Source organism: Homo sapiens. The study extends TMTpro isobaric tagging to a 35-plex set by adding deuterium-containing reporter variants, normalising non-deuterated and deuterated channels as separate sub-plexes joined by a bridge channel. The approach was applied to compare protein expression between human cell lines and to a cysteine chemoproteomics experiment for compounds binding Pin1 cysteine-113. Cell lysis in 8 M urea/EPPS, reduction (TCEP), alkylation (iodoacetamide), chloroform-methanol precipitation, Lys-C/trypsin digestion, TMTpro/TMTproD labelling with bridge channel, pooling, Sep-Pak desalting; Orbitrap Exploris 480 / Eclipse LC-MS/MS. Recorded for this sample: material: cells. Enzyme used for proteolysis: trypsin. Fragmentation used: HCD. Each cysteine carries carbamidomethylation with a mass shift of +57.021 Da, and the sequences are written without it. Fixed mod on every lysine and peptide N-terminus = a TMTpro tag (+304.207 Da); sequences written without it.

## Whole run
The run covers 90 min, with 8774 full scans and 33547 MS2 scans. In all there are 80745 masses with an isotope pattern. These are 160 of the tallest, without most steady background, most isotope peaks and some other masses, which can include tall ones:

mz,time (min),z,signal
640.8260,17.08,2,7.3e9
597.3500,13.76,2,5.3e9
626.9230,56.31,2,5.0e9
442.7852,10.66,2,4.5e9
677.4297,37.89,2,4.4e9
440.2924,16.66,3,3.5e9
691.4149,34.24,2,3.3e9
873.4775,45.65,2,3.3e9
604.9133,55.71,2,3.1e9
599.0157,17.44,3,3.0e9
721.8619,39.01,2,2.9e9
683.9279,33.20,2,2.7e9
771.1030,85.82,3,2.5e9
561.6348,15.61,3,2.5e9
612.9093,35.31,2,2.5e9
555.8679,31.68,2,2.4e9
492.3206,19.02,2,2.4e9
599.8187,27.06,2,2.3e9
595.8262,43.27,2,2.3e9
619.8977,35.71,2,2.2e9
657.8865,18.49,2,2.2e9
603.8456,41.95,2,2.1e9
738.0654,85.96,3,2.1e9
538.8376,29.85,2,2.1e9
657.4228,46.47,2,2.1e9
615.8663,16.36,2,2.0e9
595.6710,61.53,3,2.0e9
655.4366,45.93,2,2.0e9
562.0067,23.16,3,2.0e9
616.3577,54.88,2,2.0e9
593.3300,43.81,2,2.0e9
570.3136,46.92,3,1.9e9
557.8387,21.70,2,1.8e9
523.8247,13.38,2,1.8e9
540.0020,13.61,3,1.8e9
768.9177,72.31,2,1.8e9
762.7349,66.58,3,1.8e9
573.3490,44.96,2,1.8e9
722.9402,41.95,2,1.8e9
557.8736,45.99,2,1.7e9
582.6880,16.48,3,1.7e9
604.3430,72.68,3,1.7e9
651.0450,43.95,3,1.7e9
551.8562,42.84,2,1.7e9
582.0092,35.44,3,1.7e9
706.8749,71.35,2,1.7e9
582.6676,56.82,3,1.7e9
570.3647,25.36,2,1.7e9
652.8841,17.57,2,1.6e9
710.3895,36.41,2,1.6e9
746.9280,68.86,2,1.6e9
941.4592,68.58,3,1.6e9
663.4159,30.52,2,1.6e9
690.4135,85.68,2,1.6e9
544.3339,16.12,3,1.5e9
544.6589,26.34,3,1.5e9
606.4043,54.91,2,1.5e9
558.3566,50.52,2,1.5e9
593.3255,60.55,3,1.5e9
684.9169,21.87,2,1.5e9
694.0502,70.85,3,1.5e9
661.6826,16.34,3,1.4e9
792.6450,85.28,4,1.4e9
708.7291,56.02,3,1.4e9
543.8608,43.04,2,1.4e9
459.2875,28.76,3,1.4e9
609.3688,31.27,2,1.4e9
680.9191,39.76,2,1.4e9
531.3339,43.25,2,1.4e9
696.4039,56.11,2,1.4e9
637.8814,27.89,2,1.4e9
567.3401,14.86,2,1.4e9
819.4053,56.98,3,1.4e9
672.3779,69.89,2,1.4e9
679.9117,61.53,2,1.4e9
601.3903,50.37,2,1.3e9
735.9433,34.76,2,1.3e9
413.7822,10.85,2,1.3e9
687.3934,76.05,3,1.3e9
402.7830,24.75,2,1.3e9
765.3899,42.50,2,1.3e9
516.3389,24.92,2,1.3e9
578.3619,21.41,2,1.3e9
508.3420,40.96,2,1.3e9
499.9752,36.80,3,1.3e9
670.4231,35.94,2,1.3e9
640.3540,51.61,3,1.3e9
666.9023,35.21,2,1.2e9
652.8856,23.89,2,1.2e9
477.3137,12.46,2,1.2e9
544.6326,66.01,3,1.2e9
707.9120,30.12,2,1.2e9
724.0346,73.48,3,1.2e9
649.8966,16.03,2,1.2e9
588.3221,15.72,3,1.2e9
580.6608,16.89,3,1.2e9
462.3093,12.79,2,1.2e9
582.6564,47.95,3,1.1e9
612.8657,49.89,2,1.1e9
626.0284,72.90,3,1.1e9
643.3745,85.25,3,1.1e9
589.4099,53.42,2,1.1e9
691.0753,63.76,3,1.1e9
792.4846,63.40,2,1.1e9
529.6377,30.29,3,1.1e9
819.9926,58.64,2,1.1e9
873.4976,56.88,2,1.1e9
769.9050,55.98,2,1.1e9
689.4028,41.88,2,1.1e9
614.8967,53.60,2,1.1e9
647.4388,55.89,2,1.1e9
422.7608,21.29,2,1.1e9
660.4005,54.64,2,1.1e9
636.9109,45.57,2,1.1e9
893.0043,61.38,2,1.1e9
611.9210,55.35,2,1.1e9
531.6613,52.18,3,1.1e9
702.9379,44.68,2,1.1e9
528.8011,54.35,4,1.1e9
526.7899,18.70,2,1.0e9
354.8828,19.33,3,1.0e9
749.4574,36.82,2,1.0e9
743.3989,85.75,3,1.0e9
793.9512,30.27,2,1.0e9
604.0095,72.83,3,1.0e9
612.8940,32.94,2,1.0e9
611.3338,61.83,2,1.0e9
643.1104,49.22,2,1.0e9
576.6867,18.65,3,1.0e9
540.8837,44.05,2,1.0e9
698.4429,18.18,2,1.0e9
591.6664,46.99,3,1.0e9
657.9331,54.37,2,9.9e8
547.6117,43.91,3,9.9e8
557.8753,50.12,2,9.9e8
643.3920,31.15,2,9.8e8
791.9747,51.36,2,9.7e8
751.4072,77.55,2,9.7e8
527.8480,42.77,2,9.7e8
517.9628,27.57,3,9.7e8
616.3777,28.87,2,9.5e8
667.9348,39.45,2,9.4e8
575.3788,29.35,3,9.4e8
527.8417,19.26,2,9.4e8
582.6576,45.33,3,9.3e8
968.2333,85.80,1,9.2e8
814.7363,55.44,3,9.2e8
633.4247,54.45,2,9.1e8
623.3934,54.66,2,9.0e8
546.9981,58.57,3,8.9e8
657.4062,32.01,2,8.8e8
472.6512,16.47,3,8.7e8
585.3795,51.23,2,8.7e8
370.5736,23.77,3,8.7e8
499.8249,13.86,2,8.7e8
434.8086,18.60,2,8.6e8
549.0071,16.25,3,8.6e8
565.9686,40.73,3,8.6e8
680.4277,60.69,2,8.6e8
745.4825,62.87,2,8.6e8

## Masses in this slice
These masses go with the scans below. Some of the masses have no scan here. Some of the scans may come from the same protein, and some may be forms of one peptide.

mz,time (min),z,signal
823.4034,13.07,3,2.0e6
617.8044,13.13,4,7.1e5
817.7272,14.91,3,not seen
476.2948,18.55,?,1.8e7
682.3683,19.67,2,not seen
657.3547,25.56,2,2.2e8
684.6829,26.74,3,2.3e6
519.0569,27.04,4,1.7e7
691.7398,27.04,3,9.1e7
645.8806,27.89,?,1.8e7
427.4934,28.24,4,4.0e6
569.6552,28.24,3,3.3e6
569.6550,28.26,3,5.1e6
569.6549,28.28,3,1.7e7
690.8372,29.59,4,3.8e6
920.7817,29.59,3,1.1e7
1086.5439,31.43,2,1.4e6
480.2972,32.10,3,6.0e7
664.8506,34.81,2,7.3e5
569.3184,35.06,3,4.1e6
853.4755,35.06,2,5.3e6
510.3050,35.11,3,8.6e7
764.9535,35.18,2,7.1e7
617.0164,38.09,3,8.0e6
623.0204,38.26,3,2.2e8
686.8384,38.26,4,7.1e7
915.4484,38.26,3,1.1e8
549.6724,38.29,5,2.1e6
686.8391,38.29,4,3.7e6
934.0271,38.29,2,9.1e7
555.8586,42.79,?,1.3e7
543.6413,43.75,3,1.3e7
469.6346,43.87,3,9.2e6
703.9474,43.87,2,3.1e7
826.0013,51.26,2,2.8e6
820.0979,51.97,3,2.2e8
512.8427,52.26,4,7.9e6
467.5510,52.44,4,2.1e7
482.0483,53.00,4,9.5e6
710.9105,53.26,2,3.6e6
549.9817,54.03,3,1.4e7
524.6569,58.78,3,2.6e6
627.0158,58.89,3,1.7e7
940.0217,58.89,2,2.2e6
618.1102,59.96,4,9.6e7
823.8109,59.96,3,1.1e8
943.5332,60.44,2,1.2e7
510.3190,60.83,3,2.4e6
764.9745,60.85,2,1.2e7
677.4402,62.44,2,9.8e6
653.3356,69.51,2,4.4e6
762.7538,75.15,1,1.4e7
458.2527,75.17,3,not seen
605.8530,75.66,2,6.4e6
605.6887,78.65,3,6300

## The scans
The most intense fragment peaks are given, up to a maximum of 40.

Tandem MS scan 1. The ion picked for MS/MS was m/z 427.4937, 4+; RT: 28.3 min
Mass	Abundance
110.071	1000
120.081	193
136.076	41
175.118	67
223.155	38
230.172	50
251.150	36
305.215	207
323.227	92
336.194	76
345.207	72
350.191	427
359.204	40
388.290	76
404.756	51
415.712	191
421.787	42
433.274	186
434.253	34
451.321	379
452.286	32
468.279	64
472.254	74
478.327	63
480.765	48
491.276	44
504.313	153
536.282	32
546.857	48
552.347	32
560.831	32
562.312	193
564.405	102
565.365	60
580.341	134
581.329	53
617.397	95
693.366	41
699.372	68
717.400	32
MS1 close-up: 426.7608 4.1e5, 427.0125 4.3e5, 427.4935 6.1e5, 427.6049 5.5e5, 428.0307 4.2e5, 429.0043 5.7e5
Assignments: y1 +K (451.32) | y2 +N (565.37) | b2 +DA (491.28) | b3 +A (562.31) | b4 +H (699.37) | b4++ (350.19) | b5++ +M (415.71) | b6++ +L (472.25) | b7++ +Q (536.28) | imm H (110.07) | intact tag (305.22)
Assignment: DAAHMLQANK (confidence 0.99)
Protein: Sperm-associated antigen 7 (SPAG7, O75391)

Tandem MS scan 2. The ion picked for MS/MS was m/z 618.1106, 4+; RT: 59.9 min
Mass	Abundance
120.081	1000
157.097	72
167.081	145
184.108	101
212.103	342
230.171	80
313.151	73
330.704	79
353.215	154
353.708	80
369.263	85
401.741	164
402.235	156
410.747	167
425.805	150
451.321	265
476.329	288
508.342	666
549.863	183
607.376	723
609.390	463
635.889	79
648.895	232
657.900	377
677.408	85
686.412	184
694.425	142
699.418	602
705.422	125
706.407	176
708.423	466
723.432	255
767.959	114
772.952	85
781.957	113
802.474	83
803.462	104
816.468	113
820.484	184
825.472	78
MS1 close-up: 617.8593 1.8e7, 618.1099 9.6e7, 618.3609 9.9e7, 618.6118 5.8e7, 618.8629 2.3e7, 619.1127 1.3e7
Assignments: y1 +K (451.32) | y2 +G (508.34) | y3 +T (609.39) | y4 +N (723.43) | y5 +P (820.48) | y5++ (410.75) | b1++ +K (369.26) | b2++ +L (425.81) | b3++ +T (476.33) | b4++ +F (549.86) | b5++ +D (607.38) | b6++ +T (657.90) | b7++ +T (708.42) | b8++ +F (781.96) | b9++ +S (825.47) | y4-H2O (705.42) | y4-NH3 (706.41) | y4-H2O++ (353.22) | y4-NH3++ (353.71) | y5-H2O (802.47) | y5-NH3 (803.46) | y5-H2O++ (401.74) | y5-NH3++ (402.24) | b6-H2O++ (648.90) | b7-H2O++ (699.42) | b8-H2O++ (772.95) | b9-H2O++ (816.47) | int PN-CO (184.11) | int PN (212.10) | int PNT (313.15) | imm F (120.08)
Assignment: KLTFDTTFSPNTGK (confidence 0.99)
Protein: Non-selective voltage-gated ion channel VDAC2 (VDAC2, P45880)

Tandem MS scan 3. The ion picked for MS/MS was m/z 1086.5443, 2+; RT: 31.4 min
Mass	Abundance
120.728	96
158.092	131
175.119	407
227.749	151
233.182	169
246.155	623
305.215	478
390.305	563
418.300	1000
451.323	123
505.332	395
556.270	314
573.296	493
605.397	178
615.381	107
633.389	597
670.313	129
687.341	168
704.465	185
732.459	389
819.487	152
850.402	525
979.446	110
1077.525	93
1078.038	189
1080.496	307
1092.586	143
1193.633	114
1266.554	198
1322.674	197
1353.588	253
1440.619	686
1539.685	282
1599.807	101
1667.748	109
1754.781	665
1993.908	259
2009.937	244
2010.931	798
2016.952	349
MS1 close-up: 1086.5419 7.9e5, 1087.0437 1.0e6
Assignments: y1 +R (175.12) | y2 +A (246.16) | y5 +PTE (573.30) | y6 +N (687.34) | y7 +Y (850.40) | y8 +E (979.45) | y9 +T (1080.50) | y11 +GE (1266.55) | y12 +S (1353.59) | y13 +S (1440.62) | y14 +V (1539.69) | y15 +Q (1667.75) | y16 +S (1754.78) | b1 +I (418.30) | b2 +S (505.33) | b3 +Q (633.39) | b4 +V (732.46) | b5 +S (819.49) | b8 +SGE (1092.59) | b9 +T (1193.63) | b10 +E (1322.67) | y1-NH3 (158.09) | y5-NH3 (556.27) | y6-NH3 (670.31) | b3-H2O (615.38) | a1 (390.31) | a3 (605.40) | a4 (704.47) | prec-H2O++ (1077.53) | intact tag (305.22)
Assignment: ISQVSSGETEYNPTEAR (confidence 0.99)
Protein: Neurobeachin-like protein 2 (NBEAL2, Q6ZNJ1)

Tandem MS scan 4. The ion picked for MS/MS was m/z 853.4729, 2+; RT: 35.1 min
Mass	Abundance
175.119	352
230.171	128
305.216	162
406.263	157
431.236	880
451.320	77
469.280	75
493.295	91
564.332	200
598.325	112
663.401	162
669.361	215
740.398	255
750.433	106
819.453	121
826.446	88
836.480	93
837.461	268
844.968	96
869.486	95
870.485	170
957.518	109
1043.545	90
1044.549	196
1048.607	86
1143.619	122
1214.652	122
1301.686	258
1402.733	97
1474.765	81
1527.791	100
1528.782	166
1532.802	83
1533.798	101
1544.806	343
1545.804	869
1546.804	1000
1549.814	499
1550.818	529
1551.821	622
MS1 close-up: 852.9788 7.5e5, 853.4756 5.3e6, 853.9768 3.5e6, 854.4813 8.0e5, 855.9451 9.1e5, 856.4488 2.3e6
Assignments: y1 +R (175.12) | y3 +QQ (431.24) | y7 (869.49) | y9 +SS (1043.55) | b1 +T (406.26) | b2 +S (493.30) | b3 +A (564.33) | b4 +V (663.40) | b5 +S (750.43) | b6 +S (837.46) | y11-H2O++ (598.33) | b6-H2O (819.45) | prec-NH3++ (844.97) | intact tag (305.22)
Assignment: TSAVSSPLLDQQR (confidence 0.99)
Protein: Zinc finger CCCH domain-containing protein 13 (ZC3H13, Q5T200)

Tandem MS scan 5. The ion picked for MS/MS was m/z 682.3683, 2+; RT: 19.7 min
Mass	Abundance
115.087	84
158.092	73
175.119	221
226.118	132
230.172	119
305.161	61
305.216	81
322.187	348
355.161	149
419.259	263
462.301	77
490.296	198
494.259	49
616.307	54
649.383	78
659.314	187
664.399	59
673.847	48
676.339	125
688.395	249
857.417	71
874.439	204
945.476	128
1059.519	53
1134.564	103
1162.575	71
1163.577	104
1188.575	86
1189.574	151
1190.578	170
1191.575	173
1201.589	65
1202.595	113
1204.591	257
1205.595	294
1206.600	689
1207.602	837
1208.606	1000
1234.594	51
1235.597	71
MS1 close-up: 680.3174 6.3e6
Assignments: y1 +R (175.12) | y2 +F (322.19) | y5 +PQE (676.34) | y7 +PT (874.44) | y8 +A (945.48) | b1 +N (419.26) | b2 +A (490.30) | b4 +PT (688.40) | y1-NH3 (158.09) | y2-NH3 (305.16) | y5-NH3 (659.31) | y7-NH3 (857.42) | a2 (462.30) | prec-NH3++ (673.85) | int PQE (355.16) | intact tag (305.22)
Assignment: NAPTPQEFR (confidence 0.99)
Protein: Neural cell adhesion molecule 1 (NCAM1, P13591)

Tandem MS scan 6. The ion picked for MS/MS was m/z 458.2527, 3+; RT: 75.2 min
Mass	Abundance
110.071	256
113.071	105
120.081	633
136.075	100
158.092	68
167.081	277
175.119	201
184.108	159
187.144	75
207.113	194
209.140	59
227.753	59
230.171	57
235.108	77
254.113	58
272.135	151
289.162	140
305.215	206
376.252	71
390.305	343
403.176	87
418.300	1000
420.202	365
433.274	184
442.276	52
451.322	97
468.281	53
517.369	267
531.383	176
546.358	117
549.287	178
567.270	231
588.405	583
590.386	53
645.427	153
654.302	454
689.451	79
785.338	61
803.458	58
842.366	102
Assignments: y1 +R (175.12) | y2 +N (289.16) | y3 +M (420.20) | y4 +F (567.27) | y5 +S (654.30) | y6 +M (785.34) | y7 +G (842.37) | b1 +L (418.30) | b2 +L (531.38) | b3 +G (588.41) | y1-NH3 (158.09) | y2-NH3 (272.14) | y3-NH3 (403.18) | a1 (390.31) | int SF-CO (207.11) | int SF (235.11) | imm F (120.08) | intact tag (305.22)
Assignment: LLGMSFMNR (confidence 0.99)
Protein: Leucyl-cystinyl aminopeptidase (LNPEP, Q9UIQ6)

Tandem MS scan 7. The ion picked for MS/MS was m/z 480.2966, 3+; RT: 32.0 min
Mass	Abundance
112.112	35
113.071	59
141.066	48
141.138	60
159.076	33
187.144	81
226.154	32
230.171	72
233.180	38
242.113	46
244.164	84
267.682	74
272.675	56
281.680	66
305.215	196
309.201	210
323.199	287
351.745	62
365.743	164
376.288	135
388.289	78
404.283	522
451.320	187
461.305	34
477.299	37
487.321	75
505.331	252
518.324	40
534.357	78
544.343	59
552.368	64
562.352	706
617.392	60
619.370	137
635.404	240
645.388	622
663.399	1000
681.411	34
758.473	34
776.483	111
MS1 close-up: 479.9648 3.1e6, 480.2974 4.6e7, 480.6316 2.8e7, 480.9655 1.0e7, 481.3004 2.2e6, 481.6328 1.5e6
Assignments: none made
Assignment: no reliable match

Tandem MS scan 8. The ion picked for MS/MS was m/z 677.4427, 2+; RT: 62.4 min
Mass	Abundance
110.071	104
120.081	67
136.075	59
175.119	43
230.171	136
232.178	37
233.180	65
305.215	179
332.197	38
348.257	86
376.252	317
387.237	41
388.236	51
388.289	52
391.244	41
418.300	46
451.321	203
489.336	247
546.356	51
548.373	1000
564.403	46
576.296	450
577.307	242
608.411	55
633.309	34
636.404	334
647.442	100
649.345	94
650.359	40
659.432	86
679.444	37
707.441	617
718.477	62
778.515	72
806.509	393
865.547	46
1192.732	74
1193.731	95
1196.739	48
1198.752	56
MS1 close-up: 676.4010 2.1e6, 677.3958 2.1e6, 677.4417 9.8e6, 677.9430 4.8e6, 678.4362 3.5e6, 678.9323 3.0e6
Assignments: y1 +K (451.32) | y2 +P (548.37) | y3 +V (647.44) | y4 +A (718.48) | y5 +F (865.55) | b1 +A (376.25) | b2 +L (489.34) | b3 +F (636.40) | b4 +A (707.44) | b5 +V (806.51) | a1 (348.26) | a3 (608.41) | a4 (679.44) | a5 (778.52) | int LFA (332.20) | imm F (120.08) | intact tag (305.22)
Assignment: ALFAVPK (confidence 0.99)
Protein: Cleavage and polyadenylation specificity factor subunit 5 (NUDT21, O43809)

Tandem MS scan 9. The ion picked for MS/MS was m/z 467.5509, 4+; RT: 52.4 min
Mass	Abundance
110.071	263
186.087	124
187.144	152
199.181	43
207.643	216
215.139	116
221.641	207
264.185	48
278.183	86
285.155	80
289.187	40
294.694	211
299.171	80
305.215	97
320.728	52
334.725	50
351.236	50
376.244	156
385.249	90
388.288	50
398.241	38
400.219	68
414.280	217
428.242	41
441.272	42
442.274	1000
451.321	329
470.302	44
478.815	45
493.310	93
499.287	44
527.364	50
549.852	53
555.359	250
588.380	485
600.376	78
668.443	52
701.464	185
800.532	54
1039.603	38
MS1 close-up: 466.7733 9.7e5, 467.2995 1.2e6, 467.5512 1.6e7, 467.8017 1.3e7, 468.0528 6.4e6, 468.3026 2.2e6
Assignments: y1 +K (451.32) | y2 +H (588.38) | y2++ (294.69) | y3 +I (701.46) | y3++ (351.24) | y4 +V (800.53) | y6++ +GQ (493.31) | y7++ +L (549.85) | y8++ +T (600.38) | b1 +H (442.27) | b1++ (221.64) | b2 +I (555.36) | b2++ (278.18) | b3 +I (668.44) | b3++ (334.73) | b4++ +T (385.25) | b6++ +LG (470.30) | b4-H2O++ (376.24) | a1 (414.28) | a2 (527.36) | int GQ (186.09) | int IT-CO (187.14) | int IT (215.14) | int GQV (285.16) | int LGQ (299.17) | int LGQV (398.24) | int TLGQ (400.22) | imm H (110.07) | intact tag (305.22)
Assignment: HIITLGQVIHK (confidence 0.99)
Protein: Mixed lineage kinase domain-like protein (MLKL, Q8NB16)

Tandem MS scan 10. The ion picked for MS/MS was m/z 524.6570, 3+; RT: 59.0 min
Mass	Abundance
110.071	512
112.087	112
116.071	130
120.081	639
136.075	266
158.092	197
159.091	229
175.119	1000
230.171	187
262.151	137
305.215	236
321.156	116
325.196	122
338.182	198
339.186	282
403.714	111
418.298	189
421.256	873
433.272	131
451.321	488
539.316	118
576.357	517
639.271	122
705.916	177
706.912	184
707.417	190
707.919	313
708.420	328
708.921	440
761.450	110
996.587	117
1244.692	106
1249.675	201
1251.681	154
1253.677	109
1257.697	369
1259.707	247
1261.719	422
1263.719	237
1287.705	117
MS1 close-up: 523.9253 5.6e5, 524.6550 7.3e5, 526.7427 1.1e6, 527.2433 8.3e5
Assignments: none made
Assignment: unknown

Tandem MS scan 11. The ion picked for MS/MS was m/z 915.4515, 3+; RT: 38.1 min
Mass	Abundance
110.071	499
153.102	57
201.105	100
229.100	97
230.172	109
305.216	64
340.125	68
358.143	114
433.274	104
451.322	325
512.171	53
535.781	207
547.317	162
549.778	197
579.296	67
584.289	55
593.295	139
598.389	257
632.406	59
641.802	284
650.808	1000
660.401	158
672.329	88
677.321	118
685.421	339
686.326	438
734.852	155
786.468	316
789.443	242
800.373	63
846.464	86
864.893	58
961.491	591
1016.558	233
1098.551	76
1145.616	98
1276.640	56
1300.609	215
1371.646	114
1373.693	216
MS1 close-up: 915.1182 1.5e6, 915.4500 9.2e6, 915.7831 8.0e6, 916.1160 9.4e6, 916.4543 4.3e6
Assignments: y1 +K (451.32) | y2 +F (598.39) | y3 +S (685.42) | y4 +T (786.47) | y6 +TE (1016.56) | y8 +ME (1276.64) | y9 +P (1373.69) | b1 +Q (433.27) | b2 +N (547.32) | b3 +L (660.40) | b4 +E (789.44) | b5 +G (846.46) | b6 +D (961.49) | b7 +H (1098.55) | b7++ (549.78) | b8++ +S (593.30) | b9 +D (1300.61) | b9++ (650.81) | b10 +A (1371.65) | b10++ (686.33) | b11++ +P (734.85) | b12++ +M (800.37) | b13++ +E (864.89) | b8-H2O++ (584.29) | b9-H2O++ (641.80) | b10-H2O++ (677.32) | a3 (632.41) | int PM-CO (201.11) | int PM (229.10) | int DHS (340.13) | int PME (358.14) | imm H (110.07) | intact tag (305.22)
Assignment: QNLEGDHSDAPMETETSFK (confidence 0.99)
Protein: Heat shock 70 kDa protein 4L (HSPA4L, O95757)

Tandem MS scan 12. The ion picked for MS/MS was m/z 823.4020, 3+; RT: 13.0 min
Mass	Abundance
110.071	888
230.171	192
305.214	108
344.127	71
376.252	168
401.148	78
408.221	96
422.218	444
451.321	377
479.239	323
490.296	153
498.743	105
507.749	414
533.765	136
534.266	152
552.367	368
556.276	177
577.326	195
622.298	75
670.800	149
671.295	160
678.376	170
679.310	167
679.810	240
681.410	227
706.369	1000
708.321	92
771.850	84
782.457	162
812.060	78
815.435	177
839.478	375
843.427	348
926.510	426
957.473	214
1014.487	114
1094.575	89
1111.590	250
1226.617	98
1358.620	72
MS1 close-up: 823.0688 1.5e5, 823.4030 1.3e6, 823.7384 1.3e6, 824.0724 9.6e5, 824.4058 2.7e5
Assignments: y1 +K (451.32) | y2 +T (552.37) | y3 +E (681.41) | y4 +T (782.46) | y5 +G (839.48) | y6 +S (926.51) | y8 +GQ (1111.59) | y9 +D (1226.62) | b1 +A (376.25) | b2 +N (490.30) | b3 +S (577.33) | b4 +E (706.37) | b5 +H (843.43) | b5++ (422.22) | b6 +N (957.47) | b6++ (479.24) | b7 +G (1014.49) | b7++ (507.75) | b8++ +P (556.28) | b10++ +MD (679.31) | b12++ +GQ (771.85) | b7-H2O++ (498.74) | b10-NH3++ (670.80) | a4 (678.38) | a5 (815.44) | int PMD (344.13) | int GPMD (401.15) | imm H (110.07) | intact tag (305.21) | b10++ isotope (679.81)
Assignment: ANSEHNGPMDGQSGTETK (confidence 0.99)
Protein: Heat shock 70 kDa protein 4L (HSPA4L, O95757)

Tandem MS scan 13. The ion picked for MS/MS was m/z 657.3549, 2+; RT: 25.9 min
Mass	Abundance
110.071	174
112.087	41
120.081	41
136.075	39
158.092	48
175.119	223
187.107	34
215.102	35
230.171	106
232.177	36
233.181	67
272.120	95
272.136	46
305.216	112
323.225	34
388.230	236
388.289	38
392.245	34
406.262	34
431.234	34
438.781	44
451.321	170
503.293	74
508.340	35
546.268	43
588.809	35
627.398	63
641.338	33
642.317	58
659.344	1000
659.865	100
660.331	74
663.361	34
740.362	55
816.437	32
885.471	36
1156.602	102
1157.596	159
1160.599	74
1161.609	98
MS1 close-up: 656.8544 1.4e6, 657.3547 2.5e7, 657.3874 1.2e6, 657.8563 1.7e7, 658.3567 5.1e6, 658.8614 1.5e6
Assignments: none made
Assignment: unassigned

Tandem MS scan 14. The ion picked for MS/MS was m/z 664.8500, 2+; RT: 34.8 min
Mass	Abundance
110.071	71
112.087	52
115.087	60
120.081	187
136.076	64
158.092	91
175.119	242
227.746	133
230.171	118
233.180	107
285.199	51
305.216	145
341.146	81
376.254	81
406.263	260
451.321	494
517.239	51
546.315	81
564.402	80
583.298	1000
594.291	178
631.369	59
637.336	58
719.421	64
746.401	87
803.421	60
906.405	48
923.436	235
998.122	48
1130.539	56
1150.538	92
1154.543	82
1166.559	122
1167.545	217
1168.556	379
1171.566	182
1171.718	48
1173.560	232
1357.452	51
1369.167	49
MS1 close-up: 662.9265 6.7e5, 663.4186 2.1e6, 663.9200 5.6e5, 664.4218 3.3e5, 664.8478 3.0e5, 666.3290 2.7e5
Assignments: y1 +R (175.12) | y5 (583.30) | y8 +PQD (923.44) | b1 +T (406.26) | b3 +PQ (631.37) | b4 +D (746.40) | b5 +G (803.42) | y1-NH3 (158.09) | y8-NH3 (906.41) | int PQD (341.15) | imm R-NH3 (112.09) | imm F (120.08) | intact tag (305.22)
Assignment: TPQDGFGFR (confidence 0.95)
Protein: TBC1 domain family member 16 (TBC1D16, Q8TBP0)

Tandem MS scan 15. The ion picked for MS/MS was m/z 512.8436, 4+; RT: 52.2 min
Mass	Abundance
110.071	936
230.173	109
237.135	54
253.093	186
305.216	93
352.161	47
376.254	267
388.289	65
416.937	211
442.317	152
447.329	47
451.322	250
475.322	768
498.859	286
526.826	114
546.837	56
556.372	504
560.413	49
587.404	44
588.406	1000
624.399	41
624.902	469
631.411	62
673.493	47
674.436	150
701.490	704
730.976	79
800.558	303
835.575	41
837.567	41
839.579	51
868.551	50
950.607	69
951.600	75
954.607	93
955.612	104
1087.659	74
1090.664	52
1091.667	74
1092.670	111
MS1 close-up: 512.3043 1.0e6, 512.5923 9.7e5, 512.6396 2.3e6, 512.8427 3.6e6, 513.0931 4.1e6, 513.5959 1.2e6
Assignments: y1 +K (451.32) | y2++ +K (442.32) | y3++ +I (498.86) | y4++ +D (556.37) | y5++ +H (624.90) | y5+++ (416.94) | y6++ +V (674.44) | y7++ +L (730.98) | b1 +A (376.25) | b2 +V (475.32) | b3 +I (588.41) | b4 +L (701.49) | b5 +V (800.56) | b7++ +HD (526.83) | a2 (447.33) | a3 (560.41) | a4 (673.49) | int VH (237.14) | int HD (253.09) | int VHD (352.16) | imm H (110.07) | intact tag (305.22)
Assignment: AVILVHDIKK (confidence 0.99)
Protein: Activating signal cointegrator 1 complex subunit 3 (ASCC3, Q8N3C0)

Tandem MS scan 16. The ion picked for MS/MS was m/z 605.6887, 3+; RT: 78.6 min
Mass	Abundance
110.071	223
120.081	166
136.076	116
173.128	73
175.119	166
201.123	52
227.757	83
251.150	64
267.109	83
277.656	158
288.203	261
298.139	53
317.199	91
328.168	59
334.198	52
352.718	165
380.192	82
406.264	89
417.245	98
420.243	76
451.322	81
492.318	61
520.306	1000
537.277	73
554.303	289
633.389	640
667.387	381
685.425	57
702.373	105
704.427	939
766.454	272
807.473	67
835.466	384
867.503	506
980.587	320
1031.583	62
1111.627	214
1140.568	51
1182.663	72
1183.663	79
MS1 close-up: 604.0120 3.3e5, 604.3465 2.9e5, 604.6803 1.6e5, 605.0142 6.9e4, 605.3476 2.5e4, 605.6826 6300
Assignments: y1 +R (175.12) | y2 +I (288.20) | y3 +E (417.25) | y4 +H (554.30) | y4++ (277.66) | y5 +L (667.39) | y5++ (334.20) | y6 +V (766.45) | y7 +T (867.50) | y8 +L (980.59) | y9 +M (1111.63) | y10 +A (1182.66) | b1 +T (406.26) | b2 +N (520.31) | b3 +I (633.39) | b4 +A (704.43) | b5 +M (835.47) | y4-NH3 (537.28) | b7-H2O (1031.58) | a5 (807.47) | int TV-CO (173.13) | int TV (201.12) | int LH (251.15) | int HE (267.11) | int LHE (380.19) | imm H (110.07) | y10 isotope (1183.66)
Assignment: TNIAMLTVLHEIR (confidence 0.99)
Protein: Activating signal cointegrator 1 complex subunit 3 (ASCC3, Q8N3C0)

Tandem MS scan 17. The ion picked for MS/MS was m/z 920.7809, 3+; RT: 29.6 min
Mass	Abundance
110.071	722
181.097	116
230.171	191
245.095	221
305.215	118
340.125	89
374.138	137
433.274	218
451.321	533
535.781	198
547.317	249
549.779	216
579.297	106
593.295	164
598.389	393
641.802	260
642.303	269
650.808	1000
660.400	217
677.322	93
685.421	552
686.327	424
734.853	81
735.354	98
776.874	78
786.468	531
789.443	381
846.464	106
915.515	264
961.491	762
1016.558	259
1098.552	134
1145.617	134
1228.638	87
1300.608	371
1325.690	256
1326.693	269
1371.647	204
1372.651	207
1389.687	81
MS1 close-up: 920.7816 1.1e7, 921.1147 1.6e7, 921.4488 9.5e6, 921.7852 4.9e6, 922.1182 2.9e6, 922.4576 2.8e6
Compared with scan 11, the neutral mass is about 15.99 Da heavier. Shared peaks include scan 11's b10, b10++, b11++, y1, y2, y3, y4 and y6. Moved by the same mass: that scan's y9 to 1389.69.
Assignments: y1 +K (451.32) | y2 +F (598.39) | y3 +S (685.42) | y4 +T (786.47) | y5 +E (915.52) | y6 +T (1016.56) | y9 +PM[Oxidation]E (1389.69) | b1 +Q (433.27) | b2 +N (547.32) | b3 +L (660.40) | b4 +E (789.44) | b5 +G (846.46) | b6 +D (961.49) | b7 +H (1098.55) | b7++ (549.78) | b8++ +S (593.30) | b9 +D (1300.61) | b9++ (650.81) | b10 +A (1371.65) | b10++ (686.33) | b11++ +P (734.85) | y8-CH4SO (1228.64) | y9-CH4SO (1325.69) | y9-NH3 (1372.65) | b9-H2O++ (641.80) | b10-H2O++ (677.32) | int PM[Oxidation] (245.10) | int DHS (340.13) | int PM[Oxidation]E (374.14) | imm H (110.07) | intact tag (305.22) | b9-H2O++ isotope (642.30) | b11++ isotope (735.35) | y9-CH4SO isotope (1326.69)
Assignment: QNLEGDHSDAPM[Oxidation]ETETSFK (confidence 0.99)
Protein: Heat shock 70 kDa protein 4L (HSPA4L, O95757)

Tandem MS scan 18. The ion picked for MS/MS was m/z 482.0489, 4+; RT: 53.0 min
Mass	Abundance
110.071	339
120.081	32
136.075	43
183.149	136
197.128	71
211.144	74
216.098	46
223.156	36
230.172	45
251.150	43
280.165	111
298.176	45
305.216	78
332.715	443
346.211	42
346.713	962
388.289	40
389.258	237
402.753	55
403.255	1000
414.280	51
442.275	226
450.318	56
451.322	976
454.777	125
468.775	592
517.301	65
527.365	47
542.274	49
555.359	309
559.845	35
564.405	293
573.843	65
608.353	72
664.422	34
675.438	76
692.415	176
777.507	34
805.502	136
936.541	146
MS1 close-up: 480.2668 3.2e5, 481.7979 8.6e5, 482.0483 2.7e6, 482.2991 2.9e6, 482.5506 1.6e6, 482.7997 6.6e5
Assignments: y1 +K (451.32) | y2 +I (564.41) | b1 +H (442.28) | b2 +I (555.36) | b3 +H (692.42) | b3++ (346.71) | b4 +L (805.50) | b4++ (403.26) | b5 +M (936.54) | b5++ (468.78) | b6++ +P (517.30) | b7++ +L (573.84) | y3-NH3 (675.44) | b8-H2O++ (608.35) | a1 (414.28) | a2 (527.37) | a3 (664.42) | a4 (777.51) | int PL-CO (183.15) | int PL (211.14) | int SQ (216.10) | int IH-CO (223.16) | int IH (251.15) | int PLS-H2O (280.17) | int PLS (298.18) | imm H (110.07) | intact tag (305.22)
Assignment: HIHLMPLSQIK (confidence 0.99)
Protein: Protein ECT2 (ECT2, Q9H8V3)

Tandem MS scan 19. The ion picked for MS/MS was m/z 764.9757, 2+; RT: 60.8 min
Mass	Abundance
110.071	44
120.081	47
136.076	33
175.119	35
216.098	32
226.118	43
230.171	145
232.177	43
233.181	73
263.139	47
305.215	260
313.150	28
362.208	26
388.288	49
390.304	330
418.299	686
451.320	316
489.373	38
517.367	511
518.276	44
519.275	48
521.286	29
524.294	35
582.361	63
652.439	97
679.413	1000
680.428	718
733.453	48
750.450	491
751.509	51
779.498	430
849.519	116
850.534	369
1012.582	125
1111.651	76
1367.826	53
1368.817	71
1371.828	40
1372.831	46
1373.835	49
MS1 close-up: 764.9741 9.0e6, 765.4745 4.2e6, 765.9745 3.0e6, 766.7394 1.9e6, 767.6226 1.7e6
Assignments: y1 +K (451.32) | y2 +M (582.36) | y3 +P (679.41) | y4 +A (750.45) | y5 +V (849.52) | y6 +Y (1012.58) | y7 +V (1111.65) | b1 +I (418.30) | b2 +V (517.37) | b3 +Y (680.43) | b4 +V (779.50) | b5 +A (850.53) | a1 (390.30) | a2 (489.37) | a3 (652.44) | int VY (263.14) | int VYV (362.21) | imm Y (136.08) | intact tag (305.22)
Assignment: IVYVAPMK (confidence 0.99)
Protein: Activating signal cointegrator 1 complex subunit 3 (ASCC3, Q8N3C0)

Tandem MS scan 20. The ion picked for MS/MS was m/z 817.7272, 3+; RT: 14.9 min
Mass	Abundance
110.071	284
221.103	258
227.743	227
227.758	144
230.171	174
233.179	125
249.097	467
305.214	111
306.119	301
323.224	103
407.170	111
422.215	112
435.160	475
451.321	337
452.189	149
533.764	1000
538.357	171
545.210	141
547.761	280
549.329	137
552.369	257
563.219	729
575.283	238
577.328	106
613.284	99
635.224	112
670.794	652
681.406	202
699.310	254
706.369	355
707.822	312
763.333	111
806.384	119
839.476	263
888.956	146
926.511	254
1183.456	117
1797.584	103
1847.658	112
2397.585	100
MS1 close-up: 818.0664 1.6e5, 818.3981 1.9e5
Against scan 12, the neutral mass is about 17.02 Da lighter. The peaks in common include scan 12's b3, b4, b5++, y1, y2, y3, y5 and y6. Moved by the same mass, divided by the ion's charge: that scan's b8++ to 547.76, b10++ to 670.79, b12++ to 763.33.
Assignments: y1 +K (451.32) | y2 +T (552.37) | y3 +E (681.41) | y5 +GT (839.48) | y6 +S (926.51) | b3 +ANS (577.33) | b4 +E (706.37) | b5++ +H (422.22) | b8++ +N[Ammonia-loss]GP (547.76) | b9++ +M (613.28) | b10++ +D (670.79) | b11++ +G (699.31) | b12++ +Q (763.33) | a3 (549.33) | imm H (110.07) | intact tag (305.21)
Assignment: ANSEHN[Ammonia-loss]GPMDGQSGTETK (confidence 0.70)
Protein: Heat shock 70 kDa protein 4L (HSPA4L, O95757), if the peptide is right

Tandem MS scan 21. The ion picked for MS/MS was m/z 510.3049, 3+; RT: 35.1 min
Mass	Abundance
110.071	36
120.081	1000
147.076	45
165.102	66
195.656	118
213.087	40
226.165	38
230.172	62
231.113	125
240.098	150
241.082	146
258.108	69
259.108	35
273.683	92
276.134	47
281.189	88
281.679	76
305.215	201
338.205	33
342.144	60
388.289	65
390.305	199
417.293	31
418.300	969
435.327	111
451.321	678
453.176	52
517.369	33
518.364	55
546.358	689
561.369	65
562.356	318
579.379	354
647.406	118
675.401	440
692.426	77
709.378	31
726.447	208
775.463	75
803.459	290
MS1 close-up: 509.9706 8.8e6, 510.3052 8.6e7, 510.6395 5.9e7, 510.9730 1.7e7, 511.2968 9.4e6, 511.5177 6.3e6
Assignments: y1 +K (451.32) | y1++ (226.17) | y2 +Q (579.38) | y3 +F (726.45) | b1 +I (418.30) | b2 +Q (546.36) | b3 +E (675.40) | b4 +Q (803.46) | y2-H2O (561.37) | y2-NH3 (562.36) | y2-NH3++ (281.68) | a1 (390.31) | a2 (518.36) | a3 (647.41) | a4 (775.46) | int QE-H2O (240.10) | int QE (258.11) | int QF (276.13) | imm F (120.08) | intact tag (305.22)
Assignment: IQEQFQK (confidence 0.99)
Protein: NudC domain-containing protein 3 (NUDCD3, Q8IVD9)

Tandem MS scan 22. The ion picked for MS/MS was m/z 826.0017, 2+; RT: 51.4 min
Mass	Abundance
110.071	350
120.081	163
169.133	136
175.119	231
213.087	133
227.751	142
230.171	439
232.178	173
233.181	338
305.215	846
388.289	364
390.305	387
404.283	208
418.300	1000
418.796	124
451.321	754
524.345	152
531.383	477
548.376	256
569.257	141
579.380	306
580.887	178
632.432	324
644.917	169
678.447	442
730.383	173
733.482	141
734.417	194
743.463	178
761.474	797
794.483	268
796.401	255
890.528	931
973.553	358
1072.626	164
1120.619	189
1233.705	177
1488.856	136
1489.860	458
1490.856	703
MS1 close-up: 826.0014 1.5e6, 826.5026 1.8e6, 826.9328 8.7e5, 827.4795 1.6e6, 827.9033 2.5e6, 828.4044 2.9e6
Assignments: y1 +K (451.32) | y2 +Q (579.38) | y3 +V (678.45) | y5 +PD (890.53) | y7 +TE (1120.62) | y8 +L (1233.71) | b1 +L (418.30) | b2 +L (531.38) | b3 +T (632.43) | b4 +E (761.47) | b6 +PD (973.55) | b7 +V (1072.63) | b4-H2O (743.46) | a1 (390.31) | a4 (733.48) | int PD (213.09) | intact tag (305.22)
Assignment: LLTEPDVQK (confidence 0.99)
Protein: Neurobeachin-like protein 2 (NBEAL2, Q6ZNJ1)

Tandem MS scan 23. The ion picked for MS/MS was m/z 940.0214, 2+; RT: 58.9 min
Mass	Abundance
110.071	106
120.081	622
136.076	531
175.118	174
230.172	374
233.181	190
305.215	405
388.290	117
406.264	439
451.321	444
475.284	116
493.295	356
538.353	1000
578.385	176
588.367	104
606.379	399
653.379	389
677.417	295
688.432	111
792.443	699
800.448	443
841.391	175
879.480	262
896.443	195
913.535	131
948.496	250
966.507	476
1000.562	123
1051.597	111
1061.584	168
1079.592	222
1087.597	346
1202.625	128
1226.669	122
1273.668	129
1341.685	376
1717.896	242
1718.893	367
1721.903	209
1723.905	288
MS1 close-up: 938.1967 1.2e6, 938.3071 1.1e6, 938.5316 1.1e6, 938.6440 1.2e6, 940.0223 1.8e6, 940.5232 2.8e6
Assignments: y1 +K (451.32) | y2 +S (538.35) | y3 +D (653.38) | y4 +F (800.45) | y5 +I (913.54) | y6 +S (1000.56) | y7 +S (1087.60) | y8 +D (1202.63) | y9 +A (1273.67) | b1 +T (406.26) | b2 +S (493.30) | b3 +L (606.38) | b4 +A (677.42) | b5 +D (792.44) | b6 +S (879.48) | b7 +S (966.51) | b8 +I (1079.59) | b9 +F (1226.67) | b10 +D (1341.69) | b2-H2O (475.28) | b3-H2O (588.37) | b7-H2O (948.50) | b8-H2O (1061.58) | a3 (578.39) | a8 (1051.60) | imm F (120.08) | intact tag (305.22)
Assignment: TSLADSSIFDSK (confidence 0.99)
Protein: Protein ECT2 (ECT2, Q9H8V3)

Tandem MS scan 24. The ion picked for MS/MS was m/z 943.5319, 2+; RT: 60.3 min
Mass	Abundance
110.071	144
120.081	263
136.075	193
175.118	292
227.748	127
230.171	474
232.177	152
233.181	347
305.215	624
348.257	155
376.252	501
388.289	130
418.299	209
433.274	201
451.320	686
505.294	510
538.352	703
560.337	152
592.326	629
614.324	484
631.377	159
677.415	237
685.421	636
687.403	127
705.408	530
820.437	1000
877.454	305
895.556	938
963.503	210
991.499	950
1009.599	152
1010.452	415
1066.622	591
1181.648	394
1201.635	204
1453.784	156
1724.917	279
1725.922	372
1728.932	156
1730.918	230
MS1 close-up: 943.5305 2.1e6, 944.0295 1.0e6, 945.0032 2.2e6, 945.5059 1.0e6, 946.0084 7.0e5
Assignments: y1 +K (451.32) | y2 +S (538.35) | y3 +F (685.42) | y5 +PL (895.56) | y6 +N (1009.60) | y7 +G (1066.62) | y8 +N[Deamidated] (1181.65) | b1 +A (376.25) | b2 +E (505.29) | b3 +S (592.33) | b4 +L (705.41) | b5 +N[Deamidated] (820.44) | b6 +G (877.45) | b7 +N (991.50) | b9 +PL (1201.64) | b4-H2O (687.40) | a1 (348.26) | a4 (677.42) | a7 (963.50) | imm F (120.08) | intact tag (305.22)
Assignment: AESLN[Deamidated]GNPLFSK (confidence 0.99)
Protein: Ferrochelatase, mitochondrial (FECH, P22830)

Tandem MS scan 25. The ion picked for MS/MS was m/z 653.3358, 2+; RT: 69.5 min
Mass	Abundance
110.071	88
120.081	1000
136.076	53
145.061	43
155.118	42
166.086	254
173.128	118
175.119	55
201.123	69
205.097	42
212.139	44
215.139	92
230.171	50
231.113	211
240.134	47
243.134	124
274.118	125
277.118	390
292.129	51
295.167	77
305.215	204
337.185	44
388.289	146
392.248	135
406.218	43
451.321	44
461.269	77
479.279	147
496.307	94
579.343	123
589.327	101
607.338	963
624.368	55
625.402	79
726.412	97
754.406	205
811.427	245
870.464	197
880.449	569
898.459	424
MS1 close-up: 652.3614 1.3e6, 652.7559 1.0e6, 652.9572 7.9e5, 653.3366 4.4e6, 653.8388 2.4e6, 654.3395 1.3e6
Assignments: y1 +F (166.09) | b1 +S (392.25) | b2 +S (479.28) | b3 +Q (607.34) | b4 +F (754.41) | b5 +G (811.43) | b6 +S (898.46) | y2-H2O (277.12) | b2-H2O (461.27) | b3-H2O (589.33) | b6-H2O (880.45) | a3 (579.34) | a4 (726.41) | a6 (870.46) | int GS (145.06) | int SL-CO (173.13) | int SL (201.12) | int FG (205.10) | int LE-CO (215.14) | int LE (243.13) | int FGS-H2O (274.12) | int FGS (292.13) | imm F (120.08) | intact tag (305.22)
Assignment: SSQFGSLEF (confidence 0.99)
Protein: Anaphase-promoting complex subunit CDC26 (CDC26, Q8NHZ8)

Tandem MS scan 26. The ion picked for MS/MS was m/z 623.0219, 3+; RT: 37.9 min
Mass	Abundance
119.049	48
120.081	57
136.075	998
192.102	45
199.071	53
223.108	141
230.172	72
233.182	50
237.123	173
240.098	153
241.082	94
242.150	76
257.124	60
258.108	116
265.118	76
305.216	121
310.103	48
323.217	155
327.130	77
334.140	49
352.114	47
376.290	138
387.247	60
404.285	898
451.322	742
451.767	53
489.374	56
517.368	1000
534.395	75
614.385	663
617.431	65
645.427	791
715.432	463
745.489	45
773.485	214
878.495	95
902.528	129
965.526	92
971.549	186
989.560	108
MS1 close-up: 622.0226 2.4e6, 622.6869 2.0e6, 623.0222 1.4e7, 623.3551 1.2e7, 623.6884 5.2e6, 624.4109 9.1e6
Assignments: y1 +K (451.32) | y2 +Y (614.39) | y3 +T (715.43) | y4 +Y (878.50) | y5 +S (965.53) | b1 +V (404.29) | b2 +I (517.37) | b3 +Q (645.43) | b4 +Q (773.49) | b5 +E (902.53) | b6 +S (989.56) | b6-H2O (971.55) | a1 (376.29) | a2 (489.37) | a3 (617.43) | a4 (745.49) | int YT-CO (237.12) | int QE-H2O (240.10) | int IQ (242.15) | int QQ (257.12) | int QE (258.11) | int YT (265.12) | imm Y (136.08) | intact tag (305.22)
Assignment: VIQQESYTYK (confidence 0.99)
Protein: Eukaryotic translation initiation factor 3 subunit E (EIF3E, P60228)

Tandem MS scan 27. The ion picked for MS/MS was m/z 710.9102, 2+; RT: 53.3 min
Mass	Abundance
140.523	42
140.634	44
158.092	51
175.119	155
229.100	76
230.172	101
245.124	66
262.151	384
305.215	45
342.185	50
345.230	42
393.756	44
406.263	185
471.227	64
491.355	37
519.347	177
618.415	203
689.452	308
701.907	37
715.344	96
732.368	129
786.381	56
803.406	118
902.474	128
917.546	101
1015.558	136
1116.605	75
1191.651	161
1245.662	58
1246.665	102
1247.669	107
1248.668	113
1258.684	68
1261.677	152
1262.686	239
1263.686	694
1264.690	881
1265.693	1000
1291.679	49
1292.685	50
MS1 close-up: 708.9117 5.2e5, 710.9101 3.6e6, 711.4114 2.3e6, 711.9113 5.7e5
Assignments: y1 +R (175.12) | y2 +S (262.15) | y6 (732.37) | y7 +A (803.41) | y8 +V (902.47) | y9 +I (1015.56) | b1 +T (406.26) | b2 +I (519.35) | b3 +V (618.42) | b4 +A (689.45) | b6 +PM (917.55) | y1-NH3 (158.09) | y2-NH3 (245.12) | y6-NH3 (715.34) | y7-NH3 (786.38) | a2 (491.36) | prec-H2O++ (701.91) | int PML (342.19) | int PMLE (471.23) | intact tag (305.22)
Assignment: TIVAPMLESR (confidence 0.99)
Protein: Procollagen galactosyltransferase 2 (COLGALT2, Q8IYK4)

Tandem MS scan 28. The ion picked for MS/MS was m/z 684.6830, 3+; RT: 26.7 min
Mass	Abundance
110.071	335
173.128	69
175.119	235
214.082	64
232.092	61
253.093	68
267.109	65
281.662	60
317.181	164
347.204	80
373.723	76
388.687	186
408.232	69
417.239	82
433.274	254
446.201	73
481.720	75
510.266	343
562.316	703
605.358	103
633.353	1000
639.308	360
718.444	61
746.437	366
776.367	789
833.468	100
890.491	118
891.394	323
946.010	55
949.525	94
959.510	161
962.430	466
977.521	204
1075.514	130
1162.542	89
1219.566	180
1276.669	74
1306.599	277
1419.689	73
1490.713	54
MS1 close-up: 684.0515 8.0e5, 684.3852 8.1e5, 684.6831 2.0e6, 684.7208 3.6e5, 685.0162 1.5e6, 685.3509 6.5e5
Assignments: y1 +R (175.12) | y3 +TA (347.20) | y4 +Y (510.27) | y5 +E (639.31) | y6 +H (776.37) | y6++ (388.69) | y7 +D (891.39) | y7++ (446.20) | y8 +A (962.43) | y8++ (481.72) | y9 +L (1075.51) | y10 +S (1162.54) | y11 +G (1219.57) | y12 +S (1306.60) | y13 +L (1419.69) | y14 +A (1490.71) | b1 +Q (433.27) | b2 +E (562.32) | b3 +A (633.35) | b4 +L (746.44) | b5 +S (833.47) | b6 +G (890.49) | b7 +S (977.52) | b10 +LAD (1276.67) | b7-H2O (959.51) | a3 (605.36) | a4 (718.44) | a7 (949.53) | int SGS-H2O (214.08) | int SGS (232.09) | int DH (253.09) | int HE (267.11) | imm H (110.07)
Assignment: QEALSGSLADHEYTAR (confidence 0.99)
Protein: Histone lysine demethylase PHF8 (PHF8, Q9UPP1)

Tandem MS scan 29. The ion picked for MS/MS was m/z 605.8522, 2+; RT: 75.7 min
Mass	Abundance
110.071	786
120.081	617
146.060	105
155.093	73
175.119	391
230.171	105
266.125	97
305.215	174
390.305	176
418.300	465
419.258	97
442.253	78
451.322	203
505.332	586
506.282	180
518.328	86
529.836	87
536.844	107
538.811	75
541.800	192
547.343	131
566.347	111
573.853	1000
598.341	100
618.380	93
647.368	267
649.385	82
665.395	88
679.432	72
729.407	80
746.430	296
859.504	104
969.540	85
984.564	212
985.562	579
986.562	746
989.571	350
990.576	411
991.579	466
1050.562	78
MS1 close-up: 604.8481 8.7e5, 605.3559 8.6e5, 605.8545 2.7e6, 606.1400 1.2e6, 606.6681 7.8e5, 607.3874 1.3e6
Assignments: y1 +R (175.12) | b1 +L (418.30) | y6-CH4SO (729.41) | b5-CH4SO (859.50) | a1 (390.31) | prec-CH4SO++ (573.85) | intact tag (305.22)
Assignment: LMM[Oxidation]NLLR (confidence 0.50) / LM[Oxidation]MNLLR (confidence 0.35)
Protein: Calcium-binding protein 39 (CAB39, Q9Y376) (or a close relative)

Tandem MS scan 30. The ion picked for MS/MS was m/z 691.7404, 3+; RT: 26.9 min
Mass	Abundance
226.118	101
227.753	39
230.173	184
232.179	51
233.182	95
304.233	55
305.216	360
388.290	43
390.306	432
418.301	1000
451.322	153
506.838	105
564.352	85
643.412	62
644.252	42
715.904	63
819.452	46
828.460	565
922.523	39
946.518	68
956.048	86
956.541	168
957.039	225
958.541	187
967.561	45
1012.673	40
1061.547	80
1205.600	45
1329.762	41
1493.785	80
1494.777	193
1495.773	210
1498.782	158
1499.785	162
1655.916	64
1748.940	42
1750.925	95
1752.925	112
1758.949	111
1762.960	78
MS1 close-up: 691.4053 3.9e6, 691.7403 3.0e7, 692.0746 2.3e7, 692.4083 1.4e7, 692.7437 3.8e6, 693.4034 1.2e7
Assignments: y1 +K (451.32) | y3 +EK (1012.67) | y3++ (506.84) | y4++ +D (564.35) | y6 +SD (1329.76) | y7++ +T (715.90) | y9 +PQ (1655.92) | y9++ (828.46) | b1 +L (418.30) | b3 +PQ (643.41) | b6 +TSD (946.52) | b7 +D (1061.55) | y9-H2O++ (819.45) | a1 (390.31) | int PQ (226.12) | int PQTSDD (644.25) | intact tag (305.22)
Assignment: LPQTSDDEKK (confidence 0.99)
Protein: SRA stem-loop-interacting RNA-binding protein, mitochondrial (SLIRP, Q9GZT3)

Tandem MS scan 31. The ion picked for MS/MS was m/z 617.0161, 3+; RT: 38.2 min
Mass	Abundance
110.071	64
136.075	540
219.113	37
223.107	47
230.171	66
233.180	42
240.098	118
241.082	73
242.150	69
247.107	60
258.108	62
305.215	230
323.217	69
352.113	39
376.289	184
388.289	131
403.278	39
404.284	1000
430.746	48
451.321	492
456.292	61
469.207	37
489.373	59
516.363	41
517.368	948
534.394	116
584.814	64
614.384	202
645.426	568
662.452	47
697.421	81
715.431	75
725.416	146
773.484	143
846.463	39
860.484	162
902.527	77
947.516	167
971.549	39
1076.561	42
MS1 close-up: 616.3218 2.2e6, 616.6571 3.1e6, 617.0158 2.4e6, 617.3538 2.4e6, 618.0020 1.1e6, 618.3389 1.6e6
Compared with scan 26, the neutral mass is about 18.02 Da lighter. Shared peaks include that scan's b1, b2, b3, b4, b5, y1 and y2. Shifted by that mass: scan 26's y3 to 697.42, y4 to 860.48, y5 to 947.52.
Assignments: y1 +K (451.32) | y2 +Y (614.38) | y3 +T[Dehydrated] (697.42) | y4 +Y (860.48) | y4++ (430.75) | y5 +S (947.52) | y6 +E (1076.56) | b1 +V (404.28) | b2 +I (517.37) | b3 +Q (645.43) | b4 +Q (773.48) | b5 +E (902.53) | b6-H2O (971.55) | a1 (376.29) | a2 (489.37) | int YT[Dehydrated]-CO (219.11) | int QE-H2O (240.10) | int IQ (242.15) | int YT[Dehydrated] (247.11) | int QE (258.11) | imm Y (136.08) | intact tag (305.22)
Assignment: VIQQESYT[Dehydrated]YK (confidence 0.70) / VIQQES[Dehydrated]YTYK (confidence 0.10)
Protein: Eukaryotic translation initiation factor 3 subunit E (EIF3E, P60228), if the peptide is right

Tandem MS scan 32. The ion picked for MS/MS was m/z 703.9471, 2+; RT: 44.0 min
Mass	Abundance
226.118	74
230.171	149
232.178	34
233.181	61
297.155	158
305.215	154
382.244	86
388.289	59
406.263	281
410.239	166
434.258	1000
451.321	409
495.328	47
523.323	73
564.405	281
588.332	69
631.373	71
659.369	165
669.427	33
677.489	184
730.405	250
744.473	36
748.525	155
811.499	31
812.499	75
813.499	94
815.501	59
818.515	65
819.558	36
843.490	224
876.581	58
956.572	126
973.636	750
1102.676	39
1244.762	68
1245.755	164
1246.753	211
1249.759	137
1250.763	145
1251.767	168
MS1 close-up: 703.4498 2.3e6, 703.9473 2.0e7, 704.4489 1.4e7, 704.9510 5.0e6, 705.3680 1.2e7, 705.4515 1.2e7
Assignments: y1 +K (451.32) | y2 +L (564.41) | y3 +L (677.49) | y4 +A (748.53) | y5 +A (819.56) | y6 +G (876.58) | y7 +P (973.64) | b1 +E (434.26) | b3 +PG (588.33) | b4 +A (659.37) | b5 +A (730.41) | b6 +L (843.49) | b7 +L (956.57) | a1 (406.26) | a4 (631.37) | int PGA (226.12) | int PGAA (297.16) | int PGAAL (410.24) | int PGAALL (523.32) | intact tag (305.22)
Assignment: EPGAALLK (confidence 0.99)
Protein: Zinc finger CCCH domain-containing protein 13 (ZC3H13, Q5T200)

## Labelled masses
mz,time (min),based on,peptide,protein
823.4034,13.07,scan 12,ANSEHNGPMDGQSGTETK,HSPA4L
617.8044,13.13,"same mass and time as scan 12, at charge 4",ANSEHNGPMDGQSGTETK,HSPA4L
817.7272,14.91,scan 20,ANSEHN[Ammonia-loss]GPMDGQSGTETK (uncertain),"HSPA4L, if the peptide is right"
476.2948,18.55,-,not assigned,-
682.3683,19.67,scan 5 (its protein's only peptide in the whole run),NAPTPQEFR,NCAM1 (rests on one peptide)
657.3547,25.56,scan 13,not assigned,-
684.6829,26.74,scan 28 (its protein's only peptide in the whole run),QEALSGSLADHEYTAR,PHF8 (rests on one peptide)
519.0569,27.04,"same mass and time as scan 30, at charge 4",LPQTSDDEKK,SLIRP
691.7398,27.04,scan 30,LPQTSDDEKK,SLIRP
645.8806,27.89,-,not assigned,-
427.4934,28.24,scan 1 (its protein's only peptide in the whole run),DAAHMLQANK,SPAG7 (rests on one peptide)
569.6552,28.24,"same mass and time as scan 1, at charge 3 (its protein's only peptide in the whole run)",DAAHMLQANK,SPAG7 (rests on one peptide)
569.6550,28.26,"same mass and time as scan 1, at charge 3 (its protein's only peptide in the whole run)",DAAHMLQANK,SPAG7 (rests on one peptide)
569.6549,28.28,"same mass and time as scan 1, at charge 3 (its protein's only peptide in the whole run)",DAAHMLQANK,SPAG7 (rests on one peptide)
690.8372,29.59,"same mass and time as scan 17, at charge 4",QNLEGDHSDAPM[Oxidation]ETETSFK,HSPA4L
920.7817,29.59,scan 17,QNLEGDHSDAPM[Oxidation]ETETSFK,HSPA4L
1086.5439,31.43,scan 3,ISQVSSGETEYNPTEAR,NBEAL2
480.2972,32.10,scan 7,not assigned,-
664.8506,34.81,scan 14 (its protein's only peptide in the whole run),TPQDGFGFR,TBC1D16 (rests on one peptide)
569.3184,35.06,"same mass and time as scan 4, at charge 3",TSAVSSPLLDQQR,ZC3H13
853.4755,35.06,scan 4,TSAVSSPLLDQQR,ZC3H13
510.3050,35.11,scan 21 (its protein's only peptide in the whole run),IQEQFQK,NUDCD3 (rests on one peptide)
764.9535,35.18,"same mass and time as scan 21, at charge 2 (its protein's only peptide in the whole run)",IQEQFQK,NUDCD3 (rests on one peptide)
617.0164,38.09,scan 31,VIQQESYT[Dehydrated]YK (uncertain),"EIF3E, if the peptide is right"
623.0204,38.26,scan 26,VIQQESYTYK,EIF3E
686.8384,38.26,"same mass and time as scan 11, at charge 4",QNLEGDHSDAPMETETSFK,HSPA4L
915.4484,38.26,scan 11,QNLEGDHSDAPMETETSFK,HSPA4L
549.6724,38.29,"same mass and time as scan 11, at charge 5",QNLEGDHSDAPMETETSFK,HSPA4L
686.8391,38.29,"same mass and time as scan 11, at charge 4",QNLEGDHSDAPMETETSFK,HSPA4L
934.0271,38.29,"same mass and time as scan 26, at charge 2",VIQQESYTYK,EIF3E
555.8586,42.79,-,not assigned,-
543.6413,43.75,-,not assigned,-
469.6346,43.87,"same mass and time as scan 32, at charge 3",EPGAALLK,ZC3H13
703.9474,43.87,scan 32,EPGAALLK,ZC3H13
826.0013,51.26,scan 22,LLTEPDVQK,NBEAL2
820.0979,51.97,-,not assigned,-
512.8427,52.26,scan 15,AVILVHDIKK,ASCC3
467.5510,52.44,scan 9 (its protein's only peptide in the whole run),HIITLGQVIHK,MLKL (rests on one peptide)
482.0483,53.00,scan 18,HIHLMPLSQIK,ECT2
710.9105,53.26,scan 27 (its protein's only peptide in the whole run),TIVAPMLESR,COLGALT2 (rests on one peptide)
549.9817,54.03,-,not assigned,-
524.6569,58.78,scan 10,not assigned,-
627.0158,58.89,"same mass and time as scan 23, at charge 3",TSLADSSIFDSK,ECT2
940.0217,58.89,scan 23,TSLADSSIFDSK,ECT2
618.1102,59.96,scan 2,KLTFDTTFSPNTGK,VDAC2
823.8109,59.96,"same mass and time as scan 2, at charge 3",KLTFDTTFSPNTGK,VDAC2
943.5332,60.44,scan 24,AESLN[Deamidated]GNPLFSK,FECH
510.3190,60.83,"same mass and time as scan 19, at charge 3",IVYVAPMK,ASCC3
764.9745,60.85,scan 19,IVYVAPMK,ASCC3
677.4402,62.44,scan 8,ALFAVPK,NUDT21
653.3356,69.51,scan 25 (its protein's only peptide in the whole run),SSQFGSLEF,CDC26 (rests on one peptide)
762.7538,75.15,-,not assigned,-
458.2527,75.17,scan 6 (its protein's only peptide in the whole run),LLGMSFMNR,LNPEP (rests on one peptide)
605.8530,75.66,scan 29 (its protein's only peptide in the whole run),LMM[Oxidation]NLLR (site uncertain),CAB39 (or a close relative) (rests on one peptide)
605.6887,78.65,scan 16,TNIAMLTVLHEIR,ASCC3

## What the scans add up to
- Scans 3 and 22: 2 peptides of Neurobeachin-like protein 2 (NBEAL2, Q6ZNJ1). These scans cover residues 363-371 and 2738-2754 of its 2754 residues.
- Scans 4 and 32: 2 peptides of Zinc finger CCCH domain-containing protein 13 (ZC3H13, Q5T200). These scans cover residues 237-249 and 1513-1520 of its 1668 residues.
- Scans 11, 12 and 17: 2 peptides of Heat shock 70 kDa protein 4L (HSPA4L, O95757). These scans cover residues 501-519 and 802-819 of its 839 residues. Scan 20 may belong here too.
- Scans 15, 16 and 19: 3 peptides of Activating signal cointegrator 1 complex subunit 3 (ASCC3, Q8N3C0). These scans cover residues 506-518, 533-540 and 1701-1710 of its 2202 residues.
- Scans 18 and 23: 2 peptides of Protein ECT2 (ECT2, Q9H8V3). These scans cover residues 14-25 and 729-739 of its 914 residues.